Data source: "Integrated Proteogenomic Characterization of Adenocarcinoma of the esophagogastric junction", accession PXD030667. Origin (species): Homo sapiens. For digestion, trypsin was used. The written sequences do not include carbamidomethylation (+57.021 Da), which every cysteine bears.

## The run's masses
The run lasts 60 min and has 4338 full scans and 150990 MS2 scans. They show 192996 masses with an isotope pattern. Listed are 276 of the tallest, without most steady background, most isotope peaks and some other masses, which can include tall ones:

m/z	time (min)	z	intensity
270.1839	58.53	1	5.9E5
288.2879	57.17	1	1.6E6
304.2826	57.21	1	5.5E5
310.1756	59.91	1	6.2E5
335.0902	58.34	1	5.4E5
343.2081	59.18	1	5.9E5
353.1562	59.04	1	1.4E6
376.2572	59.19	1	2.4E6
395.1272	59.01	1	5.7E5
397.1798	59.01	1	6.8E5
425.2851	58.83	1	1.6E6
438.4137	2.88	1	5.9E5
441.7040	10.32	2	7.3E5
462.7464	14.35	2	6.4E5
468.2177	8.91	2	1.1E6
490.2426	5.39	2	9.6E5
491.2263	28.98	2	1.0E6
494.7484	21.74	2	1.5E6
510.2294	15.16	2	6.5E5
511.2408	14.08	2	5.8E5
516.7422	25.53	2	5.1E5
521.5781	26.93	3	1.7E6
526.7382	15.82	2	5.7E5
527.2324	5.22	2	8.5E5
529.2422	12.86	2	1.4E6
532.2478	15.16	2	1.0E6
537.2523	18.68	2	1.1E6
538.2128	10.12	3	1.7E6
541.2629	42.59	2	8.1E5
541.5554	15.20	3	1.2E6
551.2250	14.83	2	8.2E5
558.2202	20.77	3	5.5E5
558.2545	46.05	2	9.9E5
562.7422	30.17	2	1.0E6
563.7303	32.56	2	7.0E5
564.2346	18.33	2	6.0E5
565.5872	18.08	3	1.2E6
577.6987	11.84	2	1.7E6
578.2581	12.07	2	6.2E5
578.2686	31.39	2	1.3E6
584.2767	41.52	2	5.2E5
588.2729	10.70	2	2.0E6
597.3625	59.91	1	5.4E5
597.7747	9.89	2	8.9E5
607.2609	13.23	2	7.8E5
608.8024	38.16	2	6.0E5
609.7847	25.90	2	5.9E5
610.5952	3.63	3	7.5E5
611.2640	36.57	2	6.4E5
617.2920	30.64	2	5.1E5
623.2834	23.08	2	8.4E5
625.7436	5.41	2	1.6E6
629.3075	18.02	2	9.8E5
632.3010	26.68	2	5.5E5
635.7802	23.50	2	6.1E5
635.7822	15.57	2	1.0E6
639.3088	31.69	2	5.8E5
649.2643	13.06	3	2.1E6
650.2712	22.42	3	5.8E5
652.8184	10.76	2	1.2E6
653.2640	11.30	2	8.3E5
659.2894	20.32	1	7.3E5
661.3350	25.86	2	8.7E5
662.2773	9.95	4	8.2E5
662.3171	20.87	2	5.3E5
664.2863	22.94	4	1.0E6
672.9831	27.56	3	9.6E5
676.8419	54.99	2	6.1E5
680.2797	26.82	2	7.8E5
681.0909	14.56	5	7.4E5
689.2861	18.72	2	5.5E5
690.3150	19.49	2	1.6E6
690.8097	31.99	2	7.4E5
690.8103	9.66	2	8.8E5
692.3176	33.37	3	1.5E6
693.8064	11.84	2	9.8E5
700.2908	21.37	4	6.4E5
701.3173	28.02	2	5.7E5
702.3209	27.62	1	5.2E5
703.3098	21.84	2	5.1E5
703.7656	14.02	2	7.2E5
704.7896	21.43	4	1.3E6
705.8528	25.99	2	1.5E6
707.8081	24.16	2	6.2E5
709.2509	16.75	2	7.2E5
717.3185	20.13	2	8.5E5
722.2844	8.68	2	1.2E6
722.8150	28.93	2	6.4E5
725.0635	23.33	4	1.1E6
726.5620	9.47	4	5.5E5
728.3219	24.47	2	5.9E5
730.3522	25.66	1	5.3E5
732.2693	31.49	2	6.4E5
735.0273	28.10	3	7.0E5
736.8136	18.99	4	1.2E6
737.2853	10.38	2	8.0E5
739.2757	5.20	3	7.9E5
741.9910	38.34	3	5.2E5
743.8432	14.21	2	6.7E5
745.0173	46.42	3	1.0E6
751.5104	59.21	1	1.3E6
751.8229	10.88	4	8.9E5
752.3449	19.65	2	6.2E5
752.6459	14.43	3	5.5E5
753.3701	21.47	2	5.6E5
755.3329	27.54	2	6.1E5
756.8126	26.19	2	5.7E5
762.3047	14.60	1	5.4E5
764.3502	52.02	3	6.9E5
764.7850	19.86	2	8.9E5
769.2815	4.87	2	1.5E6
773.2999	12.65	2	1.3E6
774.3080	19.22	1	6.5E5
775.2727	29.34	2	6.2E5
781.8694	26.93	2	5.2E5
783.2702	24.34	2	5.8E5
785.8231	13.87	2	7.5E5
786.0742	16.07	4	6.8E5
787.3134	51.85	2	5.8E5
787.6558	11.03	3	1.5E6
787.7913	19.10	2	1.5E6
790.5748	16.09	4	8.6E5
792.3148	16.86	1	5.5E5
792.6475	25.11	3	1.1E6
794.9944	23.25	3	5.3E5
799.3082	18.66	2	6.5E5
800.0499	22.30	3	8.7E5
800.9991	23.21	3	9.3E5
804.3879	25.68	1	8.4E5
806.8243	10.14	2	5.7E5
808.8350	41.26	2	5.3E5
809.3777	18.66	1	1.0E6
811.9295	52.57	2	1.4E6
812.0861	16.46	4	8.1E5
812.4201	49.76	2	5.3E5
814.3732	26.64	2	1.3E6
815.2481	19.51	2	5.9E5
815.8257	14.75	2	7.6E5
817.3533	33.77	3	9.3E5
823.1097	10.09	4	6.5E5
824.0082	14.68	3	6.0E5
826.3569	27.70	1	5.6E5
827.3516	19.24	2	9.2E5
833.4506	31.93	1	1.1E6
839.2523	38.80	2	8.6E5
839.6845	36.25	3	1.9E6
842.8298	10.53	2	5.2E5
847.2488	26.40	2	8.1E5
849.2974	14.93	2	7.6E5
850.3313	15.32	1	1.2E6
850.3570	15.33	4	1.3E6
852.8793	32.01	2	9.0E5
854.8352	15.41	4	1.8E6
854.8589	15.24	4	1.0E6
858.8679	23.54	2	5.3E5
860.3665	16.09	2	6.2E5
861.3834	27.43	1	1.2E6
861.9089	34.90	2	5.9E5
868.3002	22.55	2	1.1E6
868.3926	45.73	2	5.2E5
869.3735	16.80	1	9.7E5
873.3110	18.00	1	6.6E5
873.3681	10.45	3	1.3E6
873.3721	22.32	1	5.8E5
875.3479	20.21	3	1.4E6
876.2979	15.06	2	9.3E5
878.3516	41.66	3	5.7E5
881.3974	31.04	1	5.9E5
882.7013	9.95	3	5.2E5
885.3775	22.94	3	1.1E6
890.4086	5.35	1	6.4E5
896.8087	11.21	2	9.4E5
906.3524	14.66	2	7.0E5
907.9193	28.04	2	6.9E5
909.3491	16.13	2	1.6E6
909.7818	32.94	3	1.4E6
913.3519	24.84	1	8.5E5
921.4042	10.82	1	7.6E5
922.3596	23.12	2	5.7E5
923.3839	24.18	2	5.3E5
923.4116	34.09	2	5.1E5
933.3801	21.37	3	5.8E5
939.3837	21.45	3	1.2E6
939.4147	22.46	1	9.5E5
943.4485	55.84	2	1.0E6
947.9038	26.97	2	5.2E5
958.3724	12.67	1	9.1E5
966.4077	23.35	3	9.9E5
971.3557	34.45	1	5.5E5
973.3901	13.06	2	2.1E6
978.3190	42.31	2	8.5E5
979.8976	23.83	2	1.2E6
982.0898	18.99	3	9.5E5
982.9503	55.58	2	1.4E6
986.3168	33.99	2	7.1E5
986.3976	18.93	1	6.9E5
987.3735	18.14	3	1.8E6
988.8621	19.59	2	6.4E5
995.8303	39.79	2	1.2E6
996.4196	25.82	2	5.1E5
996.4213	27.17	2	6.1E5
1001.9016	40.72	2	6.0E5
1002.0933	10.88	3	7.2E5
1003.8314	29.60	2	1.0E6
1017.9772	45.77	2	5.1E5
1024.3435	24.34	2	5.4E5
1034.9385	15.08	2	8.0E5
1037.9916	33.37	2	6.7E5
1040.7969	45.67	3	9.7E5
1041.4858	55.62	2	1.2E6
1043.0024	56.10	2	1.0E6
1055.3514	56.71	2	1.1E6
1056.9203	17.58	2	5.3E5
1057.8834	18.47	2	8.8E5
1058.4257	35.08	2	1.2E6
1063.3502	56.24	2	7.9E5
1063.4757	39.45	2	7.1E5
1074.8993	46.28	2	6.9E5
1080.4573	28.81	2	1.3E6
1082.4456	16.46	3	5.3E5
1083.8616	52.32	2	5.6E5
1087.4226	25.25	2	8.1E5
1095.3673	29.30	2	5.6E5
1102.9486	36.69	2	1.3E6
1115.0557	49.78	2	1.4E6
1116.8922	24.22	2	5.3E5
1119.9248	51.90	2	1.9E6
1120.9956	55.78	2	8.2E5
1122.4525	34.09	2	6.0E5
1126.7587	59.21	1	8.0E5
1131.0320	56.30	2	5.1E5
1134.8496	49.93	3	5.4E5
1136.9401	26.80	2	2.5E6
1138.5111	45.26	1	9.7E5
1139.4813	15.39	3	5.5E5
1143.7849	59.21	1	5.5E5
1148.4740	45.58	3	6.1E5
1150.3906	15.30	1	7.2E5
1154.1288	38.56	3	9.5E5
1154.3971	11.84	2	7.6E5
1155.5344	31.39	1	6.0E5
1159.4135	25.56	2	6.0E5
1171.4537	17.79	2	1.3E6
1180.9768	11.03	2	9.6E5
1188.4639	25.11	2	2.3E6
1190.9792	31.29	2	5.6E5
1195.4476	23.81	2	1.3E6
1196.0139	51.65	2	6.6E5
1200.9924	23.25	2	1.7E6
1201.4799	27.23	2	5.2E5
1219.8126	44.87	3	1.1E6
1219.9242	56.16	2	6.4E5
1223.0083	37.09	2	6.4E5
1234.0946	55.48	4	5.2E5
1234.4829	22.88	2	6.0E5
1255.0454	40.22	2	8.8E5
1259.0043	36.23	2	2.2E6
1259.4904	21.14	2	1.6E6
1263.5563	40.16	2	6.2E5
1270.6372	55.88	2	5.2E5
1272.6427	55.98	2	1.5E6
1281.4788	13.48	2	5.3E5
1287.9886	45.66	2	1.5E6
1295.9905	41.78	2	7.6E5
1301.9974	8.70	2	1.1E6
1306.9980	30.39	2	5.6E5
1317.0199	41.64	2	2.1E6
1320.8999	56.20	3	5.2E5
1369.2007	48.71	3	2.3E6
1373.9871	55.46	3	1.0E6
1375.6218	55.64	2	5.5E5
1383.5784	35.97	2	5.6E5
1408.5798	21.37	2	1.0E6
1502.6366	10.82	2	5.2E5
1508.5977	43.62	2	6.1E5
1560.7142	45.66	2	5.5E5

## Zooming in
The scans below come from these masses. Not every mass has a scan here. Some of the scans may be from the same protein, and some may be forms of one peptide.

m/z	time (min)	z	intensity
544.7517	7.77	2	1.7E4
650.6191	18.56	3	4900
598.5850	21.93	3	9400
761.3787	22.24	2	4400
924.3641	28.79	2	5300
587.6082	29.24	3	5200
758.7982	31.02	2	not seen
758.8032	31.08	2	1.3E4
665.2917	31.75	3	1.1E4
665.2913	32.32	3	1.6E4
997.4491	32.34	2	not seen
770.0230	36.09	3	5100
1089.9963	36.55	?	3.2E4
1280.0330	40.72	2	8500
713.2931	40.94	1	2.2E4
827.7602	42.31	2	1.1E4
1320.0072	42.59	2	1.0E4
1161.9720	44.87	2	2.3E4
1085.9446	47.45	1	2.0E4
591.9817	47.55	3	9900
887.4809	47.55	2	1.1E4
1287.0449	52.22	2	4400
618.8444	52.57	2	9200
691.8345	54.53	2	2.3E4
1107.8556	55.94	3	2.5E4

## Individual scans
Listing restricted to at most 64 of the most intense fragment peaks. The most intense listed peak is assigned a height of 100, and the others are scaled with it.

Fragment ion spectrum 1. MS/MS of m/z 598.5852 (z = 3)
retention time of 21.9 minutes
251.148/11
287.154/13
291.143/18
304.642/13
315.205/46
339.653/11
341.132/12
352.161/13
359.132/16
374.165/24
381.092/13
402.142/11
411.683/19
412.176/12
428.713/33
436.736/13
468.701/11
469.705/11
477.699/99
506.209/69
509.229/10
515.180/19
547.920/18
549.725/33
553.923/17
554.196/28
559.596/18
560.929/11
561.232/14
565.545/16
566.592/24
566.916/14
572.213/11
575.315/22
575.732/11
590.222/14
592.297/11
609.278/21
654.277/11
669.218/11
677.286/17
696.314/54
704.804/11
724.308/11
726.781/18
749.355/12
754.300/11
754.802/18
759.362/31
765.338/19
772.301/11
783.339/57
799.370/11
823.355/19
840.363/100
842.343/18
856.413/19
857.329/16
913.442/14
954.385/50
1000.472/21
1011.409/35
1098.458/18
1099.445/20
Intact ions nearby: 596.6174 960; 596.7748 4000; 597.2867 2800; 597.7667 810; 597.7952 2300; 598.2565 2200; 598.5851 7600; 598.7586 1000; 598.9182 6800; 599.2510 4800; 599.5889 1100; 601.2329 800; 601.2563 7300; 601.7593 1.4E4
Best candidate: LHPCTSSGPDS[+79.9663]PYPAK 99%
From: Unconventional myosin-XIX (MYO19, Q96H55)
Fragment ions:
- b2+, 251.15
- y3+, 315.21
- b6-H2O++, 339.65
- b8-H2O++, 411.68
- y8-H3PO4++, 428.71
- y8-H2O++, 468.70
- y8++, 477.70
- y9++, 506.21
- y10++, 549.73
- b11-H3PO4++, 561.23
- y5+, 575.32
- internal-PCTSSG, 590.22
- b5+, 609.28
- b6+, 696.31
- y6-H2O+, 724.31
- y7-H3PO4+, 759.36
- b7-H2O+, 765.34
- y14++, 772.30
- b7+, 783.34
- b8+, 840.36
- y8-H3PO4+, 856.41
- y7+, 857.33
- y9-H3PO4+, 913.44
- y8+, 954.39
- y10-H3PO4+, 1000.47
- y9+, 1011.41

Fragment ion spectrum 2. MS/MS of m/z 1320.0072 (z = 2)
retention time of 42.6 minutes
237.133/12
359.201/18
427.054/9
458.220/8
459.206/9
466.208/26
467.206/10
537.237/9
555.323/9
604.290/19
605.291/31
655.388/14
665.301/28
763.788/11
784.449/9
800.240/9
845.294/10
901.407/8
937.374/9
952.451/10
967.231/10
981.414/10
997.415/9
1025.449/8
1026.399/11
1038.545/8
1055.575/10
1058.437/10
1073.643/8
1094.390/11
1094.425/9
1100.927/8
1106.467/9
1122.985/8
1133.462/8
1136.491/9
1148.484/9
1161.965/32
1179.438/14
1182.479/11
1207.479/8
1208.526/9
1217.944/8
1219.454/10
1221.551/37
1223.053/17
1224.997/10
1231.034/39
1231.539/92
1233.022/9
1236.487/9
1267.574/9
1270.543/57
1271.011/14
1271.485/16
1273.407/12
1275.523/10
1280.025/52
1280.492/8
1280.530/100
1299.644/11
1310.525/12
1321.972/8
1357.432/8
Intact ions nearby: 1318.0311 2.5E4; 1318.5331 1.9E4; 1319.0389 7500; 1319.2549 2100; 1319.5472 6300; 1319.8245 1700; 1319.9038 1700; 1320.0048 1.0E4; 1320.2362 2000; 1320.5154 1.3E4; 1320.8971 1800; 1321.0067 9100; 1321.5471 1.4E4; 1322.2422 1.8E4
Best candidate: VHNDAQS[+79.9663]FDY[+79.9663]DHDAFLGAEEAK 90%
From: Calumenin (CALU, O43852)
Fragment ions:
- b2+, 237.13
- y4-H2O+, 458.22
- y4-NH3+, 459.21
- b4+, 466.21
- b5+, 537.24
- y6+, 604.29
- b6+, 665.30
- b9+, 1094.39
- precursor-H3PO4++, 1271.01

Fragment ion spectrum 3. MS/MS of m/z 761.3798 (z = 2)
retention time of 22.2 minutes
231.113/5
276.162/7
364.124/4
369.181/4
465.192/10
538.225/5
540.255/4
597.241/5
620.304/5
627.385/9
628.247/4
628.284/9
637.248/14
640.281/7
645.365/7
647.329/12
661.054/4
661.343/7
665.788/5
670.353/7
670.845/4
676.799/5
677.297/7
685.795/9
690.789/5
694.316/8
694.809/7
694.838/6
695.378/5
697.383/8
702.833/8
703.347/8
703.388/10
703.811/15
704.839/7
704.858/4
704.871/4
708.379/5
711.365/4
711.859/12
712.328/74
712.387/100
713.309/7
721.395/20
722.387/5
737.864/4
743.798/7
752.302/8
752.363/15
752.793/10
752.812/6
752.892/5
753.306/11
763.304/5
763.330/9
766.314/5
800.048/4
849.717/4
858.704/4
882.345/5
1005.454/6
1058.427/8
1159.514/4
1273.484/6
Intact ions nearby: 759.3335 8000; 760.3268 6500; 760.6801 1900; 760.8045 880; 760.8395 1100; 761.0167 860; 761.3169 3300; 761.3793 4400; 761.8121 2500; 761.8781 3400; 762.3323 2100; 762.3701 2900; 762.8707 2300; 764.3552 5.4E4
Best candidate: LNRPS[+79.9663]SAAQLQTR 45% / LNRPSS[+79.9663]AAQLQTR 25%
From: Unconventional myosin-XIX (MYO19, Q96H55), if the peptide is right
Fragment ions under the best match:
- y2+, 276.16
- y5+, 645.37
- y12++, 704.84
- b7-H3PO4+, 708.38
- precursor-H3PO4++, 712.39
- precursor-H2O++, 752.36
- b9+, 1005.45

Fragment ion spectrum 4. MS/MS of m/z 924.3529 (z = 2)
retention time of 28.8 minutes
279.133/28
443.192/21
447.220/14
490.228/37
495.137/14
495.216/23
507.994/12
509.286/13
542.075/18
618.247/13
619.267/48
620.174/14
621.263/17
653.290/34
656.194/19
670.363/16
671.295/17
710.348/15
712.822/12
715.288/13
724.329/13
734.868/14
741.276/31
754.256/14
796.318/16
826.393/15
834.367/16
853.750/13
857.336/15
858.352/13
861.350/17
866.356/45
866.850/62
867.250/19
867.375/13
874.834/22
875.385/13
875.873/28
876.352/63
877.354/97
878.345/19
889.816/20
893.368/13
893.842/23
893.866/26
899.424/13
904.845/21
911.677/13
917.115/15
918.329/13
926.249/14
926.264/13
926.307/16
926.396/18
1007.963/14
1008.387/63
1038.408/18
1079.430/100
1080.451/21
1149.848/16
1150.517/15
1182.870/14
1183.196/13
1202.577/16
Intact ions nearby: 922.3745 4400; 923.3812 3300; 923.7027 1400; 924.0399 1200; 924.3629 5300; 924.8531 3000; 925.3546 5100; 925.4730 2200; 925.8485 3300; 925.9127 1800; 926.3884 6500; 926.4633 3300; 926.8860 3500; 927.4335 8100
Best candidate: ASSS[+79.9663]QDLAMEEEEEGR 60% / ASS[+79.9663]SQDLAMEEEEEGR 25% / AS[+79.9663]SSQDLAMEEEEEGR 15%
From: Period circadian protein homolog 1 (PER1, O15534)
Fragment ions under the best match:
- b5-H3PO4+, 443.19
- y4+, 490.23
- y5+, 619.27
- b6+, 656.19
- b7-H3PO4+, 671.30
- y14-H3PO4++, 796.32
- y7+, 877.35
- y8+, 1008.39
- y9+, 1079.43

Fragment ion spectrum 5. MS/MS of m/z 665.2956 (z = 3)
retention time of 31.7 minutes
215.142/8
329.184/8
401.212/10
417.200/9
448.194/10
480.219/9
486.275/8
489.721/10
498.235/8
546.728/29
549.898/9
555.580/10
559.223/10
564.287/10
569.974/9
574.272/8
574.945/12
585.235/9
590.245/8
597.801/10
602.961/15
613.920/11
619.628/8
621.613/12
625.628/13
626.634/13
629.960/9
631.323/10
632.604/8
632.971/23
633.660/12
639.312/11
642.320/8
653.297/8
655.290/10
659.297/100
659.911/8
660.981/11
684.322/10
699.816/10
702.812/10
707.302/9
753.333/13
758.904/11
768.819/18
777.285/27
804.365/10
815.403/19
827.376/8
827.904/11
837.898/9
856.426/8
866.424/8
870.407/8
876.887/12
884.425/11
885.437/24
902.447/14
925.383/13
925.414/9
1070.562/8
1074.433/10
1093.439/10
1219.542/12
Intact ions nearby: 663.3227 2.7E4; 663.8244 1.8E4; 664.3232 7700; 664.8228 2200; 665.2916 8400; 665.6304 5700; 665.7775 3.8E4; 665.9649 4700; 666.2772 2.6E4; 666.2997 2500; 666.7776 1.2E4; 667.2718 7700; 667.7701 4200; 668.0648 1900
Best candidate: ELSKEDLSPAFDHS[+79.9663]PNK 90%
From: Tyrosine-protein phosphatase non-receptor type 2 (PTPN2, P17706)
Fragment ions:
- a2+, 215.14
- y9++, 546.73
- y14+++, 555.58
- y5-H3PO4+, 564.29
- y10++, 590.25
- y11-H3PO4++, 597.80
- precursor-H2O+++, 659.30
- b6-H2O+, 684.32
- y13++, 768.82
- y6+, 777.29
- b7+, 815.40
- b8-H2O+, 884.43
- b8+, 902.45
- y9-H2O+, 1074.43

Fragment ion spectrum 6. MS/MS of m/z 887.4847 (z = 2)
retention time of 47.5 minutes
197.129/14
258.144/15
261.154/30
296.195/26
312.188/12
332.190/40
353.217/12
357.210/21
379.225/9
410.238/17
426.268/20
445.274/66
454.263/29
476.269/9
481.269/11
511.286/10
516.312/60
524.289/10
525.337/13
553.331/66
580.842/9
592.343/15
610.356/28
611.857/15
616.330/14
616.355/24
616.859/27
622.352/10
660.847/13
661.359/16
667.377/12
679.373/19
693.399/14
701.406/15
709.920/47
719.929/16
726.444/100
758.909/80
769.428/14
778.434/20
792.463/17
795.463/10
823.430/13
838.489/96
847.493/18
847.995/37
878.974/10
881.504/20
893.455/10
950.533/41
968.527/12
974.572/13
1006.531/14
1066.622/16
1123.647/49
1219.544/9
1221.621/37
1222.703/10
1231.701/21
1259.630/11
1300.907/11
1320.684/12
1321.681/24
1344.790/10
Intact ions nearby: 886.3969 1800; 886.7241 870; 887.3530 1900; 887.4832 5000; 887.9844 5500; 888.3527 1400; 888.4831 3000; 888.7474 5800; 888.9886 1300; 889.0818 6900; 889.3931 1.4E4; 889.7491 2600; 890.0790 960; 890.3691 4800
Best candidate: KEPVVGGTLS[+79.9663]PLALANK 99%
From: Period circadian protein homolog 1 (PER1, O15534)
Fragment ions:
- internal-PV, 197.13
- b2+, 258.14
- y2+, 261.15
- internal-PVV, 296.20
- y3+, 332.19
- internal-PVVG, 353.22
- internal-PVVGG, 410.24
- a4+, 426.27
- y4+, 445.27
- b4+, 454.26
- internal-PVVGGT, 511.29
- y5+, 516.31
- b11-H3PO4++, 524.29
- a5+, 525.34
- b5+, 553.33
- b12-H3PO4++, 580.84
- b6-H2O+, 592.34
- b6+, 610.36
- y13-H3PO4++, 611.86
- b13-H3PO4++, 616.36
- b13-H3PO4++ 13C, 616.86
- y13++, 660.85
- b7+, 667.38
- y15-H3PO4++, 709.92
- y7+, 726.44
- y15++, 758.91
- y8-H3PO4+, 795.46
- y16++, 823.43
- precursor-H3PO4++, 838.49
- precursor-NH3++, 878.97
- b9+, 881.50
- y8+, 893.46
- b10-H3PO4+, 950.53
- y9+, 1006.53
- y11-H3PO4+, 1066.62
- y12-H3PO4+, 1123.65
- y12+, 1221.62
- y13-H3PO4+, 1222.70
- b13-H3PO4+, 1231.70
- y13+, 1320.68
- b14-H3PO4+, 1344.79

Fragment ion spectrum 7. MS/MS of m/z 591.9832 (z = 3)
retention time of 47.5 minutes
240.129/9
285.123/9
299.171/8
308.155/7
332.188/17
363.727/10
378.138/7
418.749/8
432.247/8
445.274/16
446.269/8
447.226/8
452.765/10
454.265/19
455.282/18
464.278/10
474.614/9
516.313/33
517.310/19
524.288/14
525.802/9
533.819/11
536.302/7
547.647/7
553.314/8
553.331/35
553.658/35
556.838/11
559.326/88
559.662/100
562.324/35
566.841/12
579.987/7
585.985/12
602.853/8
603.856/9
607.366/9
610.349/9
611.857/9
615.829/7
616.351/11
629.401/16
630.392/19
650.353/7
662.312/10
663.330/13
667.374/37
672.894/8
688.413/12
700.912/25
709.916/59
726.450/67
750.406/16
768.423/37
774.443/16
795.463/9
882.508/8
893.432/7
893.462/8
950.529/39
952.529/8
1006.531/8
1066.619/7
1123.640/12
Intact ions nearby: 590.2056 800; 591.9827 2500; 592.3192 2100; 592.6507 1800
The same neutral mass as scan 6, at another charge and at about the same time. Recurring here: scan 6's b5+, b6+, b7+, y3+, y4+, y5+, y7+ and y9+.
Best candidate: KEPVVGGTLS[+79.9663]PLALANK 99%
From: Period circadian protein homolog 1 (PER1, O15534)
Fragment ions:
- internal-LAN, 299.17
- y3+, 332.19
- y7++, 363.73
- internal-LS[+79.9663]P, 378.14
- b9-H2O++, 432.25
- y4+, 445.27
- y8++, 447.23
- b4+, 454.27
- y5+, 516.31
- b11-H3PO4++, 524.29
- y11-H3PO4++, 533.82
- b5-NH3+, 536.30
- b5+, 553.33
- precursor-H3PO4+++, 559.33
- precursor-H3PO4+++ 13C, 559.66
- y12-H3PO4++, 562.32
- precursor-H2O+++, 585.99
- b6+, 610.35
- y13-H3PO4++, 611.86
- b13-H3PO4++, 616.35
- y6+, 629.40
- b7-NH3+, 650.35
- b7+, 667.37
- b14-H3PO4++, 672.89
- y15-H3PO4++, 709.92
- y7+, 726.45
- b8-H2O+, 750.41
- b8+, 768.42
- y16-H3PO4++, 774.44
- y8-H3PO4+, 795.46
- b10-H3PO4+, 950.53
- y9+, 1006.53
- y11-H3PO4+, 1066.62
- y12-H3PO4+, 1123.64

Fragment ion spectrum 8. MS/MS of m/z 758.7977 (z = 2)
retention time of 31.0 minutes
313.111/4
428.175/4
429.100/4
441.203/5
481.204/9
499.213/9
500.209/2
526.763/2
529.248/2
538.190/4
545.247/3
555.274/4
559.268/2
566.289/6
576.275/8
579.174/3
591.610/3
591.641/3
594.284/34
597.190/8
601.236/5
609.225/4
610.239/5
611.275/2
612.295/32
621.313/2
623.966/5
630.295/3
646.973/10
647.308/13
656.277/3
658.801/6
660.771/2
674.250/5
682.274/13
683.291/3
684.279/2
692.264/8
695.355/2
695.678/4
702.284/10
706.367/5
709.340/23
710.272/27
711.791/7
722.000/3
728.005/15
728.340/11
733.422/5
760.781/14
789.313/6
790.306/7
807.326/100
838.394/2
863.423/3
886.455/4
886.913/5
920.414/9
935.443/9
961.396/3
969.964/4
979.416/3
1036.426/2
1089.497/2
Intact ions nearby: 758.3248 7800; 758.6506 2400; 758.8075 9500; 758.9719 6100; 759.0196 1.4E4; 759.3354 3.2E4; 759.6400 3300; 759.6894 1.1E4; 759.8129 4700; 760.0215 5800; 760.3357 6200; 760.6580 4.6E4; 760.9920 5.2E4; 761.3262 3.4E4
Best candidate: SSSS[+79.9663]PALPTAGNCTS 65% / SSS[+79.9663]SPALPTAGNCTS 15% / SS[+79.9663]SSPALPTAGNCTS 15% / S[+79.9663]SSSPALPTAGNCTS 5%
From: Period circadian protein homolog 1 (PER1, O15534)
Fragment ions under the best match:
- b5-H3PO4+, 428.18
- b4+, 429.10
- b6-H3PO4+, 499.21
- y5+, 538.19
- b6-H2O+, 579.17
- b6+, 597.19
- internal-PTAGNC, 601.24
- y6+, 609.23
- b7-H3PO4+, 612.30
- a7+, 682.27
- b7-H2O+, 692.26
- b8-H3PO4+, 709.34
- b7+, 710.27
- b8-H2O+, 789.31
- y8-NH3+, 790.31
- b8+, 807.33
- y9+, 920.41
- b10-H2O+, 961.40
- b10+, 979.42
- b11+, 1036.43

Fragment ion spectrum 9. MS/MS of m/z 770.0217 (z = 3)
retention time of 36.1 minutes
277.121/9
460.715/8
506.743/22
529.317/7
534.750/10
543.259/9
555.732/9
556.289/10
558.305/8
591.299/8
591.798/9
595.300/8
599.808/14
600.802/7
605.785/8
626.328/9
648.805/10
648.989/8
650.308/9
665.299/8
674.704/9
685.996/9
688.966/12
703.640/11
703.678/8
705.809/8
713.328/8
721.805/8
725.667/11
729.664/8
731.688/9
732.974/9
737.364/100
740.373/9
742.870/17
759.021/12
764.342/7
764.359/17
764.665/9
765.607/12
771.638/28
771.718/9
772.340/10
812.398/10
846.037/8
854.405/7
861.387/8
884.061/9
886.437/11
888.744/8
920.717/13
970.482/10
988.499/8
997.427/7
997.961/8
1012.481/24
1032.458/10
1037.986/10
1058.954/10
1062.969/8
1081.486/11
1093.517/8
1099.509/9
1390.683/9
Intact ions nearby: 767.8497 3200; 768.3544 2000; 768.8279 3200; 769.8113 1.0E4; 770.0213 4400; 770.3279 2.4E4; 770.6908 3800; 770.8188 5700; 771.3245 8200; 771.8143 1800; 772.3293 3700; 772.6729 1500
Best candidate: WKELS[+79.9663]KEDLSPAFDHSPNK 55% / WKELSKEDLS[+79.9663]PAFDHSPNK 5%
From: Tyrosine-protein phosphatase non-receptor type 2 (PTPN2, P17706), if the peptide is right
Fragment ions under the best match:
- y9++, 506.74
- b9-H3PO4++, 556.29
- b10-H3PO4++, 599.81
- b5-H3PO4+, 626.33
- b10++, 648.81
- y17+++, 665.30
- precursor-H3PO4+++, 737.36
- precursor-NH3+++, 764.36
- y9+, 1012.48
- b18++, 1081.49
- y10+, 1099.51

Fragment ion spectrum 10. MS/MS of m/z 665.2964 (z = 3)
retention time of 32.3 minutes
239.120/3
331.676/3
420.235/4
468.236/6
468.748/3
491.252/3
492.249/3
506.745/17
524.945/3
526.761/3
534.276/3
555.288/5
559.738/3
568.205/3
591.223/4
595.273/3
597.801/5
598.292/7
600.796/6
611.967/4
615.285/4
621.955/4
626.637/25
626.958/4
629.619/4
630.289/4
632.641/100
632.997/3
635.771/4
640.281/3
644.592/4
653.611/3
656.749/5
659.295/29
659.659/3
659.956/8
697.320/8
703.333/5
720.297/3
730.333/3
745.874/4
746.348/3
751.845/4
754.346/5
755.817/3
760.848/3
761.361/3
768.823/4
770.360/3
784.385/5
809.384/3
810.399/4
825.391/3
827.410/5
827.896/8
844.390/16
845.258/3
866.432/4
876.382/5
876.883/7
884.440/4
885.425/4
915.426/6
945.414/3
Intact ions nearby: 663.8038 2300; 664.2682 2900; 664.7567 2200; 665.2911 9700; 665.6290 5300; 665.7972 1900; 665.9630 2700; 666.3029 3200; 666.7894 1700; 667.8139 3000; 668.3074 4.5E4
Best candidate: ELSKEDLS[+79.9663]PAFDHSPNK 90%
From: Tyrosine-protein phosphatase non-receptor type 2 (PTPN2, P17706)
Fragment ions:
- b9-H3PO4++, 491.25
- y9++, 506.75
- b10-H3PO4++, 526.76
- y11-H3PO4++, 597.80
- precursor-H3PO4+++, 632.64
- b11-H2O++, 640.28
- precursor-H2O+++, 659.30
- y6+, 697.32
- y13++, 768.82
- y7+, 844.39
- y15++, 876.38
- y15++ 13C, 876.88
- b8-H3PO4+, 884.44
- y8+, 915.43

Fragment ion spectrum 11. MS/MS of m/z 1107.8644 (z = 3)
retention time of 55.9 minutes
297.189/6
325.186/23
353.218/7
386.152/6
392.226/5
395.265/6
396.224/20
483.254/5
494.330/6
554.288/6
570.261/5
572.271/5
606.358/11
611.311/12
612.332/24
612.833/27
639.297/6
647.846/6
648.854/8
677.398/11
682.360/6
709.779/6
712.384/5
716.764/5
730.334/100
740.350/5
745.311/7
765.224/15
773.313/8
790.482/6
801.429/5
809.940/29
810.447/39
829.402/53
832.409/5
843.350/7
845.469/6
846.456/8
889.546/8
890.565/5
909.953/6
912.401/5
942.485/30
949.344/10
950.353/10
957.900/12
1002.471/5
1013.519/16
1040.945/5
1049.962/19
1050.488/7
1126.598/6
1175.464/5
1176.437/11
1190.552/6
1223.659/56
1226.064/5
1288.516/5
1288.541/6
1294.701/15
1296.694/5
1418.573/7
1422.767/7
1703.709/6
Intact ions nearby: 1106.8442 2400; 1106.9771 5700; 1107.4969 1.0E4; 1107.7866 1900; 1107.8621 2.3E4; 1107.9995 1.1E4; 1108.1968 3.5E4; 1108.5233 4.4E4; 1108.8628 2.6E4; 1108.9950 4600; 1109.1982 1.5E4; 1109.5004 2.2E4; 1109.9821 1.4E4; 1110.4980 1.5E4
Best candidate: ALPCQS[+79.9663]PDPELEAGSAPVQAPLALVPEEAER 99%
From: Period circadian protein homolog 1 (PER1, O15534)
Fragment ions:
- internal-PVQ, 325.19
- internal-APLA, 353.22
- internal-PLAL, 395.27
- internal-APVQ, 396.22
- internal-PLALV, 494.33
- b5+, 570.26
- internal-PVQAPL, 606.36
- y11++, 612.33
- y11++ 13C, 612.83
- b6-H3PO4+, 639.30
- y12++, 647.85
- y6+, 730.33
- internal-PCQS[+79.9663]PD, 765.22
- y15-NH3++, 801.43
- y15++, 809.94
- y15++ 13C, 810.45
- y7+, 829.40
- y16++, 845.47
- y8+, 942.49
- b8+, 949.34
- b8+ 13C, 950.35
- y9+, 1013.52
- y10+, 1126.60
- b10+, 1175.46
- b11-H3PO4+, 1190.55
- y11+, 1223.66
- b11+, 1288.52
- y12+, 1294.70
- y13+, 1422.77
- b16+, 1703.71

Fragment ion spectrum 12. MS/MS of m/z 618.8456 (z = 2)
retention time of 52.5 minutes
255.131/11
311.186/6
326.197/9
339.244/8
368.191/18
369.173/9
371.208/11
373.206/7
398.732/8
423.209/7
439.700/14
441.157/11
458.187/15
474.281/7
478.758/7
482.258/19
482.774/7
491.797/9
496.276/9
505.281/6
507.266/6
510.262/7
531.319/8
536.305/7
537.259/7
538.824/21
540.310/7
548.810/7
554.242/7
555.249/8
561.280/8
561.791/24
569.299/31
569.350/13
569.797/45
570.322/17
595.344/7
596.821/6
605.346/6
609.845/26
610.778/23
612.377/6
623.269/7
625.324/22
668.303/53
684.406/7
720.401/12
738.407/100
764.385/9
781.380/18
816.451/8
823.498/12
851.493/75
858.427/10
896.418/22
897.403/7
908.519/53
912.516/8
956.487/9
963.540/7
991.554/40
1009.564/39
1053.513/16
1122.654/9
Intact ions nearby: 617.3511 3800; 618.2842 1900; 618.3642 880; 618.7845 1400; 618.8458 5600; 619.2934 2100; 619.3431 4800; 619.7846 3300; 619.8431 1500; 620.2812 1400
Best candidate: ARTGLLRIT[+79.9663]R 30% / ART[+79.9663]GLLRITR 10%
From: Bromodomain and WD repeat-containing protein 1 (BRWD1, Q9NSI6), if the peptide is right
Fragment ions under the best match:
- b3-H2O+, 311.19
- y8-H2O++, 496.28
- y8++, 505.28
- precursor-H2O++, 609.85
- y4+, 625.32
- y5-H2O+, 720.40
- y5+, 738.41
- y6+, 851.49
- y7+, 908.52
- y8-H2O+, 991.55
- y8+, 1009.56

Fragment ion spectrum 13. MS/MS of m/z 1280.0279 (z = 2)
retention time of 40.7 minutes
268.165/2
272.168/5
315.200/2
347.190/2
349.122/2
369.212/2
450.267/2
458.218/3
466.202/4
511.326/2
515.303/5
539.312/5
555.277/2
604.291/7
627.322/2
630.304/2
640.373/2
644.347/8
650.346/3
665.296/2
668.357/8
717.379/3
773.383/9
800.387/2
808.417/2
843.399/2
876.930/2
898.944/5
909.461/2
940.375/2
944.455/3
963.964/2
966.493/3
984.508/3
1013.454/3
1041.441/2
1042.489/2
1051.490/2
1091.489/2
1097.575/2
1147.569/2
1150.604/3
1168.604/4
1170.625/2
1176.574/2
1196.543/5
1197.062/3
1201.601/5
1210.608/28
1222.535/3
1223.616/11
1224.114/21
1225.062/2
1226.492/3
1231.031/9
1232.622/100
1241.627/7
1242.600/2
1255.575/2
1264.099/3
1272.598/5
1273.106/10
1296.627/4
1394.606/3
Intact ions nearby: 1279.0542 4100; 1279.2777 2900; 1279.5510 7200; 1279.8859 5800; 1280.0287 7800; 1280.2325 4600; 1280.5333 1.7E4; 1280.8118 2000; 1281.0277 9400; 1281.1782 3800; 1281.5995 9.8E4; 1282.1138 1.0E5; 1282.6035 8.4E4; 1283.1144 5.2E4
Best candidate: VHNDAQSFDY[+79.9663]DHDAFLGAEEAK 35% / VHNDAQS[+79.9663]FDYDHDAFLGAEEAK 20%
From: Calumenin (CALU, O43852), if the peptide is right
Fragment ions under the best match:
- y3+, 347.19
- y4-H2O+, 458.22
- b4+, 466.20
- y6+, 604.29
- b6+, 665.30
- y7+, 717.38
- precursor-H3PO4++, 1231.03

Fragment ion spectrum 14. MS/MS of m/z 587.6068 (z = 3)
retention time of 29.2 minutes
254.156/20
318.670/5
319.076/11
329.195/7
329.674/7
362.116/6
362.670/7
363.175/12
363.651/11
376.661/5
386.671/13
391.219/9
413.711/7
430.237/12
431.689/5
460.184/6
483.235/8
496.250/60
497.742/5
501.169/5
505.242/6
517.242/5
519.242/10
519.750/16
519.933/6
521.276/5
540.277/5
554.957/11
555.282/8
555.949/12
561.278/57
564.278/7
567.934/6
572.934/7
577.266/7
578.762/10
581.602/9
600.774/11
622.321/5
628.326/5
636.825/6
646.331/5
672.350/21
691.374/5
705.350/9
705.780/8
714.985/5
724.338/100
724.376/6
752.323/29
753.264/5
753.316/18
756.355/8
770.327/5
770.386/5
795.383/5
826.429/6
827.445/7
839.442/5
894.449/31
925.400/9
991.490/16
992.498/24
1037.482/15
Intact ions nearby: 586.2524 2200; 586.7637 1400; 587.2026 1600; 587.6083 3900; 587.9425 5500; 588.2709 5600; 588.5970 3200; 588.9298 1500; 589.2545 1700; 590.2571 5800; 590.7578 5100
Best candidate: no reliable match

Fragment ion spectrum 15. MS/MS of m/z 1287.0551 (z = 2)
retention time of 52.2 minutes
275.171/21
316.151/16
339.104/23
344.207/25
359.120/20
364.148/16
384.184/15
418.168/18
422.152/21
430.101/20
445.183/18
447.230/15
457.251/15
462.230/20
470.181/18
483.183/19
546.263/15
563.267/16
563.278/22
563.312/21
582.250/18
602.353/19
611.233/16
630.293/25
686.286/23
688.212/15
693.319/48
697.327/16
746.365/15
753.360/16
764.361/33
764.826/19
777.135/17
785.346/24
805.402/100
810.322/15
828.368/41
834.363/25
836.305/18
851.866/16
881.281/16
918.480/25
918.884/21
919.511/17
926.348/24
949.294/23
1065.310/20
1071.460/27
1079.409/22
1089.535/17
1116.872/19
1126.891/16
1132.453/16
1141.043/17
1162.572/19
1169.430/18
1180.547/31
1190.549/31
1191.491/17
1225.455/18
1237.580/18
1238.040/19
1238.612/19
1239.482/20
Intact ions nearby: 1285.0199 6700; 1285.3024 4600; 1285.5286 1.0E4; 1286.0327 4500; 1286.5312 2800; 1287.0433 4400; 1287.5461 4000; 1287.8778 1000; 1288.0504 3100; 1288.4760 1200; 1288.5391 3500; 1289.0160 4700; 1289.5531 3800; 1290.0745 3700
Best candidate: S[+79.9663]LIDNSSEIEDEDQILENSSQK 40% / SLIDNSS[+79.9663]EIEDEDQILENSSQK 15% / SLIDNS[+79.9663]SEIEDEDQILENSSQK 5%
From: Fanconi-associated nuclease 1 (FAN1, Q9Y2M0), if the peptide is right
Fragment ions under the best match:
- y2+, 275.17
- y5+, 563.28
- y7+, 805.40
- b8-H3PO4+, 828.37
- y8+, 918.48
- b8+, 926.35

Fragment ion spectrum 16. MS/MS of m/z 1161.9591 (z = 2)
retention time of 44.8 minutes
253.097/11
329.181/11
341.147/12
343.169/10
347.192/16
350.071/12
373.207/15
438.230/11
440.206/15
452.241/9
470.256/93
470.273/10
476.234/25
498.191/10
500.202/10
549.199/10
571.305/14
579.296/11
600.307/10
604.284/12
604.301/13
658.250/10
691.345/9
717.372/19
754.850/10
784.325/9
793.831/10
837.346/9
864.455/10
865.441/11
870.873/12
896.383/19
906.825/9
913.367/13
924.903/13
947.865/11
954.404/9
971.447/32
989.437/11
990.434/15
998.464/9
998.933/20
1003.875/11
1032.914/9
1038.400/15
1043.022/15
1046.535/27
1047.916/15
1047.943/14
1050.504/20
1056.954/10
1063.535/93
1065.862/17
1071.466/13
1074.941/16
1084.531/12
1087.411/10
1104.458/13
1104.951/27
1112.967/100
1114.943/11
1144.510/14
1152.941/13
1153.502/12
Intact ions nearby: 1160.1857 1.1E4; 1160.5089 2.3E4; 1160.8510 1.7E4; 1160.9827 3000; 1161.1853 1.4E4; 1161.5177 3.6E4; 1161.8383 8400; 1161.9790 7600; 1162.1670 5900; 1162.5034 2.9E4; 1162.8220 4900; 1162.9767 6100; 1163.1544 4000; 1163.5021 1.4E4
Best candidate: NDAQS[+79.9663]FDYDHDAFLGAEEAK 70% / NDAQSFDY[+79.9663]DHDAFLGAEEAK 25%
From: Calumenin (CALU, O43852)
Fragment ions under the best match:
- y3-H2O+, 329.18
- y3+, 347.19
- y4+, 476.23
- b5-H3PO4+, 498.19
- y6+, 604.30
- y7+, 717.37
- y8+, 864.46
- y16++, 947.87
- b9-H3PO4+, 1038.40
- y10+, 1050.50
- y19++, 1104.95
- precursor-H3PO4++, 1112.97
- precursor-H2O++, 1152.94

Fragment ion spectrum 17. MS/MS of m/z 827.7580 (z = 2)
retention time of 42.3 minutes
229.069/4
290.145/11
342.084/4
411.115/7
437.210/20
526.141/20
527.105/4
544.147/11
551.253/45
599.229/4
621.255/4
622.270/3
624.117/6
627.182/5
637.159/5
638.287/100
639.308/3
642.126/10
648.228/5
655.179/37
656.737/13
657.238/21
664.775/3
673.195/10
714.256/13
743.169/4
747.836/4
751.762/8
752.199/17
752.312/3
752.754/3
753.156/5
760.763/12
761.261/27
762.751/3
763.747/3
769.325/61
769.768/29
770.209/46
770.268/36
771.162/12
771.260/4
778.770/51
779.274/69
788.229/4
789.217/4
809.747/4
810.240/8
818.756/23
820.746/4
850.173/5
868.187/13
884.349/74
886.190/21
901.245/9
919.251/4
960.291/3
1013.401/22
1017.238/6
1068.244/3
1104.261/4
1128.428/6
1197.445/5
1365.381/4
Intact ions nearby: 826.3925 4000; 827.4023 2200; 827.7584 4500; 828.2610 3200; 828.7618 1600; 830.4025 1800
Best candidate: unknown

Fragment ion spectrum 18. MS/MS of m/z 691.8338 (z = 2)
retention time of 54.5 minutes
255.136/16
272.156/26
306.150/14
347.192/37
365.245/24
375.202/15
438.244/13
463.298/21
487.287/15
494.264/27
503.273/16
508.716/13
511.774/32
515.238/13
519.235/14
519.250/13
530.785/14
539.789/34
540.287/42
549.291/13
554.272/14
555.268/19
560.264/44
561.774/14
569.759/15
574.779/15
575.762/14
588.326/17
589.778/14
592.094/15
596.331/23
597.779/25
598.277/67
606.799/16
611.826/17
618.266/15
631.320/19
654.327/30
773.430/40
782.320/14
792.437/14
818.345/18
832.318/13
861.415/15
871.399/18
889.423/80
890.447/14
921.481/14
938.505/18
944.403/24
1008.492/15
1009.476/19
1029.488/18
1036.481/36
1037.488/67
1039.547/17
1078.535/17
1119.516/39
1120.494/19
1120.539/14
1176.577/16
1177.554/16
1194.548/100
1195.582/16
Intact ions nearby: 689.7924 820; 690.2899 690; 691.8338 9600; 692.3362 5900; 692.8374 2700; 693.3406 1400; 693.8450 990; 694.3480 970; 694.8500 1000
Best candidate: LIHVT[+79.9663]SSAFTGLG 55% / LIHVTS[+79.9663]SAFTGLG 40% / LIHVTSS[+79.9663]AFTGLG 5%
From: Unconventional myosin-XIX (MYO19, Q96H55)
Fragment ions under the best match:
- y4+, 347.19
- b4+, 463.30
- y5+, 494.26
- b10-H2O++, 560.26
- y11-H2O++, 569.76
- b11++, 597.78
- b12++, 654.33
- a8+, 861.42
- b8-H2O+, 871.40
- b8+, 889.42
- y10-H3PO4+, 921.48
- b9-H3PO4+, 938.51
- a9+, 1008.49
- b9+, 1036.48
- b10-H3PO4+, 1039.55
- b10-H2O+, 1119.52
- b11+, 1194.55

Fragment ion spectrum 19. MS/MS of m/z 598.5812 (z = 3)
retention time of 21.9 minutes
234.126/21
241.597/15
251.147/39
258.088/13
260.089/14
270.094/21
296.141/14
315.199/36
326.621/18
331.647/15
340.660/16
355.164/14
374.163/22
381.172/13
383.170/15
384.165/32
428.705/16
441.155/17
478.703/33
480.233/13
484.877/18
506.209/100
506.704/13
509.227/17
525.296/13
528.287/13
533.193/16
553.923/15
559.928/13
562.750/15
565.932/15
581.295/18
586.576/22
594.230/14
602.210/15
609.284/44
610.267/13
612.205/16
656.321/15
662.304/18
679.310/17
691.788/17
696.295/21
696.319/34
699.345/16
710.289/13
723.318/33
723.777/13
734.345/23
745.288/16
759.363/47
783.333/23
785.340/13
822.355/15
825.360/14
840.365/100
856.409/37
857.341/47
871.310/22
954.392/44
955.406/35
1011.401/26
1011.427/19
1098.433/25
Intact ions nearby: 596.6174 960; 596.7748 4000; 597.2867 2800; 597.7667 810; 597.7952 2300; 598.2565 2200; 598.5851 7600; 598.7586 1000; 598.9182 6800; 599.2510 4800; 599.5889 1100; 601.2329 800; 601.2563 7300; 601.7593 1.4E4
Same precursor as scan 1 and at about the same time. Shared peaks include scan 1's b6+, b7+, b8+, y3+, y7+, y8+, y9+ and y9++.
Best candidate: LHPCTSSGPDS[+79.9663]PYPAK 98%
From: Unconventional myosin-XIX (MYO19, Q96H55)
Fragment ions:
- b2+, 251.15
- internal-PC, 258.09
- b5-H2O++, 296.14
- y3+, 315.20
- b7-H2O++, 383.17
- y8-H3PO4++, 428.71
- y9++, 506.21
- precursor-H3PO4+++, 565.93
- b5+, 609.28
- b6+, 696.32
- y14-H3PO4++, 723.32
- y13++, 723.78
- y7-H3PO4+, 759.36
- b7+, 783.33
- b8-H2O+, 822.36
- b8+, 840.37
- y8-H3PO4+, 856.41
- y7+, 857.34
- y8+, 954.39
- y9+, 1011.43
- y10+, 1098.43

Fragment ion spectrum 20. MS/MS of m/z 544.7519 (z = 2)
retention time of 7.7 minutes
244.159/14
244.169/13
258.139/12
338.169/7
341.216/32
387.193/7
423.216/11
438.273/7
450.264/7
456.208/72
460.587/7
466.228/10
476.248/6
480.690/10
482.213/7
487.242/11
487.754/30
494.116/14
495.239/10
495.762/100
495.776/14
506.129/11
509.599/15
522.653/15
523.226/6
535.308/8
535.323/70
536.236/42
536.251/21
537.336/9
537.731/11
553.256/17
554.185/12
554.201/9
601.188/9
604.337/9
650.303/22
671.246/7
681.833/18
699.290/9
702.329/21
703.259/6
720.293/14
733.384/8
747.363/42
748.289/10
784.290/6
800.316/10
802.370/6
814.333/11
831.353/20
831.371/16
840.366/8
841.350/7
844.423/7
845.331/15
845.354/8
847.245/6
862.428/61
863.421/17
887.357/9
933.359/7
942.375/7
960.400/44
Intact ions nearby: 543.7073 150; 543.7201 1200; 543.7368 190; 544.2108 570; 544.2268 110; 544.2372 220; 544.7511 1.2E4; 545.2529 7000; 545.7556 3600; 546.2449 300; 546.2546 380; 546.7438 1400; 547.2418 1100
Best candidate: KEES[+79.9663]PPPPK 99%
From: RNA-binding protein 6 (RBM6, P78332)
Fragment ions:
- y2+, 244.17
- y3+, 341.22
- b3+, 387.19
- y4+, 438.27
- b4-H3PO4+, 456.21
- precursor-H3PO4++, 495.76
- y5+, 535.32
- precursor-NH3++, 536.24
- b5-H3PO4+, 553.26
- b4+, 554.19
- y6-H3PO4+, 604.34
- b6-H3PO4+, 650.30
- y6+, 702.33
- y7-H3PO4+, 733.38
- b7-H3PO4+, 747.36
- b6+, 748.29
- y7-NH3+, 814.33
- y7+, 831.37
- b8-H3PO4+, 844.42
- b7+, 845.35
- y8-H3PO4+, 862.43
- y8+, 960.40

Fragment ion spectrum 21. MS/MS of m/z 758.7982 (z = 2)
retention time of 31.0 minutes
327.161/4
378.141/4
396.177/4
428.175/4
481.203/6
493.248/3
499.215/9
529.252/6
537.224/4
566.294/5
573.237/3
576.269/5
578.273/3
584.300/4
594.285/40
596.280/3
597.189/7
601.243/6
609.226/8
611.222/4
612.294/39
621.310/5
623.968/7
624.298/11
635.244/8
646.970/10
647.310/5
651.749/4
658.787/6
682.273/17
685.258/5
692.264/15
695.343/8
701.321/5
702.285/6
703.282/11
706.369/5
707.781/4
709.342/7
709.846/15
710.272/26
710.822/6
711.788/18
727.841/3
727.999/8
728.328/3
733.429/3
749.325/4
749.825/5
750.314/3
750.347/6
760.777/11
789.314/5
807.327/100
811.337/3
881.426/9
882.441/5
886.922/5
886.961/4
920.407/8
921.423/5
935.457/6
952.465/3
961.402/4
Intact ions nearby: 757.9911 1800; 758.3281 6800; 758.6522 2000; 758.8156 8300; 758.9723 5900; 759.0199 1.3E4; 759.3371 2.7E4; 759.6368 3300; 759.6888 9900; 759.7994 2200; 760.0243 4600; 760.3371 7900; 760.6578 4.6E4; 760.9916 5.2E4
Best candidate: SSSS[+79.9663]PALPTAGNCTS 60% / SSS[+79.9663]SPALPTAGNCTS 15% / S[+79.9663]SSSPALPTAGNCTS 10% / SS[+79.9663]SSPALPTAGNCTS 5%
From: Period circadian protein homolog 1 (PER1, O15534)
Fragment ions under the best match:
- b5-H3PO4+, 428.18
- b6-H3PO4+, 499.22
- b6+, 597.19
- y6+, 609.23
- b7-H3PO4+, 612.29
- a7+, 682.27
- b7-H2O+, 692.26
- b8-H3PO4+, 709.34
- b7+, 710.27
- b8-H2O+, 789.31
- b8+, 807.33
- b10-H3PO4+, 881.43
- y9+, 920.41
- b10-H2O+, 961.40

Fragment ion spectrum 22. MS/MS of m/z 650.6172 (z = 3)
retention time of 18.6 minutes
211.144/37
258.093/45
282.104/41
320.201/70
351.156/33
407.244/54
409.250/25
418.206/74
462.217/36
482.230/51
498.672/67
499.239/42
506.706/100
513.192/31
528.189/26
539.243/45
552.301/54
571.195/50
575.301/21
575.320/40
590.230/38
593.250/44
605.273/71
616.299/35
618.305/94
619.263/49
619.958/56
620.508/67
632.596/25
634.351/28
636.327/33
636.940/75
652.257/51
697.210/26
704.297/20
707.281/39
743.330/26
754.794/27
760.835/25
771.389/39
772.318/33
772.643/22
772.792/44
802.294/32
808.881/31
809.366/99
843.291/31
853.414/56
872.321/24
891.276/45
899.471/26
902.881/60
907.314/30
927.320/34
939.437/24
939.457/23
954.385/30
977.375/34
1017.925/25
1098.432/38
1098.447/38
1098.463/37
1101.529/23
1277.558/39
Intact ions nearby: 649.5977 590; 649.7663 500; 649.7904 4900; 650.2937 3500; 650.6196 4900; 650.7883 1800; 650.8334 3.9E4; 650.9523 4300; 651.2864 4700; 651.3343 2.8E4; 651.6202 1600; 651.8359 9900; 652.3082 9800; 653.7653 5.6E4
Relative to scan 1, the neutral mass is about 156.10 Da heavier. Recurring here: scan 1's y5+, y8+ and y14++. Moved by the same mass: scan 1's b2+ to 407.24 (b3+ here), b7+ to 939.44 (b8+ here).
Best candidate: RLHPCTSSGPDS[+79.9663]PYPAK 85%
From: Unconventional myosin-XIX (MYO19, Q96H55)
Fragment ions:
- b3+, 407.24
- y5+, 575.32
- y11++, 593.25
- y14++, 772.32
- b8+, 939.44
- y8+, 954.39
- y10+, 1098.45
- b12-H3PO4+, 1277.56

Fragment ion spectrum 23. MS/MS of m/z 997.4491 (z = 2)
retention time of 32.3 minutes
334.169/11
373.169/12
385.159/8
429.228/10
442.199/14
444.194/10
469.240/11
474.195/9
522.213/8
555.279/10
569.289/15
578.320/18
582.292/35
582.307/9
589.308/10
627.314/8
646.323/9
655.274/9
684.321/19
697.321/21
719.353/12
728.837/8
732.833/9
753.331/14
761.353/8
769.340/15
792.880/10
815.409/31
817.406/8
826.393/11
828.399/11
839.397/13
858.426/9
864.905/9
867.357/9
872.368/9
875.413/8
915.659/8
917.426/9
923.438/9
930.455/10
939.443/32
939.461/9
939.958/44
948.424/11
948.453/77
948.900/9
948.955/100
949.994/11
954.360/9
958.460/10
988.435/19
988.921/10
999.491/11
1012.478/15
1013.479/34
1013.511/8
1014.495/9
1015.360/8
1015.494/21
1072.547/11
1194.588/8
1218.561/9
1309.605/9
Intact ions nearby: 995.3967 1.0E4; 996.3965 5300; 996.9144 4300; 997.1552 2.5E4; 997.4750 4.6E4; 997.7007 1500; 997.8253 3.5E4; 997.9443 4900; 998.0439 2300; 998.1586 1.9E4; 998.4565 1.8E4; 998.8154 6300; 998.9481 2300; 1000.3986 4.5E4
Best candidate: ELSKEDLS[+79.9663]PAFDHSPNK 90%
From: Tyrosine-protein phosphatase non-receptor type 2 (PTPN2, P17706)
Fragment ions:
- internal-KED, 373.17
- b5-H2O+, 569.29
- y5+, 582.31
- b6-H2O+, 684.32
- y6+, 697.32
- b7+, 815.41
- y7-H2O+, 826.39
- b16-H3PO4++, 875.41
- precursor-H3PO4++, 948.45
- precursor-H3PO4++ 13C, 948.96
- precursor-H2O++, 988.44
- precursor-NH3++, 988.92
- y9+, 1012.48
- y11-H3PO4+, 1194.59
- y12-H3PO4+, 1309.61

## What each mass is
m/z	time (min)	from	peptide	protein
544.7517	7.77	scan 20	KEES[+79.9663]PPPPK	RBM6
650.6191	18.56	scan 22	RLHPCTSSGPDS[+79.9663]PYPAK	MYO19
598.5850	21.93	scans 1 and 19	LHPCTSSGPDS[+79.9663]PYPAK	MYO19
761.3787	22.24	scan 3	LNRPS[+79.9663]SAAQLQTR (only a guess)	MYO19, if the peptide is right
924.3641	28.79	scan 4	ASSS[+79.9663]QDLAMEEEEEGR (site uncertain)	PER1
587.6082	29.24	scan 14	unknown	-
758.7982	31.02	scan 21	SSSS[+79.9663]PALPTAGNCTS (site uncertain)	PER1
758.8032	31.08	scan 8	SSSS[+79.9663]PALPTAGNCTS (site uncertain)	PER1
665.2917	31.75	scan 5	ELSKEDLSPAFDHS[+79.9663]PNK	PTPN2
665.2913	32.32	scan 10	ELSKEDLS[+79.9663]PAFDHSPNK	PTPN2
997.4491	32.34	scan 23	ELSKEDLS[+79.9663]PAFDHSPNK	PTPN2
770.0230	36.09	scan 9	WKELS[+79.9663]KEDLSPAFDHSPNK (uncertain)	PTPN2, if the peptide is right
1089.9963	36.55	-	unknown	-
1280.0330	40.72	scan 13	VHNDAQSFDY[+79.9663]DHDAFLGAEEAK (only a guess)	CALU, if the peptide is right
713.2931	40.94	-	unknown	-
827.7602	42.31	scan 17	unknown	-
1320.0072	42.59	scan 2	VHNDAQS[+79.9663]FDY[+79.9663]DHDAFLGAEEAK	CALU
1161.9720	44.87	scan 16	NDAQS[+79.9663]FDYDHDAFLGAEEAK (site uncertain)	CALU
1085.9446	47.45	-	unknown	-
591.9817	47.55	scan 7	KEPVVGGTLS[+79.9663]PLALANK	PER1
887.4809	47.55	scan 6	KEPVVGGTLS[+79.9663]PLALANK	PER1
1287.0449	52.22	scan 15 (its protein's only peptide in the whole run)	S[+79.9663]LIDNSSEIEDEDQILENSSQK (only a guess)	FAN1, if the peptide is right (rests on one peptide)
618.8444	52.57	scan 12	ARTGLLRIT[+79.9663]R (only a guess)	BRWD1, if the peptide is right
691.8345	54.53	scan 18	LIHVT[+79.9663]SSAFTGLG (site uncertain)	MYO19
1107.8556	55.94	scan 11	ALPCQS[+79.9663]PDPELEAGSAPVQAPLALVPEEAER	PER1

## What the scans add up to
- Scans 1, 18, 19 and 22: 3 peptides of Unconventional myosin-XIX (MYO19, Q96H55). These scans cover residues 674-690 and 958-970 of its 970 residues. Scan 3 may belong here too.
- Scans 2 and 16: 2 peptides of Calumenin (CALU, O43852). These scans cover residues 38-59 of its 315 residues. Scan 13 may belong here too.
- Scans 4, 6, 7, 8, 11 and 21: 4 peptides of Period circadian protein homolog 1 (PER1, O15534). These scans cover residues 587-617, 695-711 and 1260-1290 of its 1290 residues.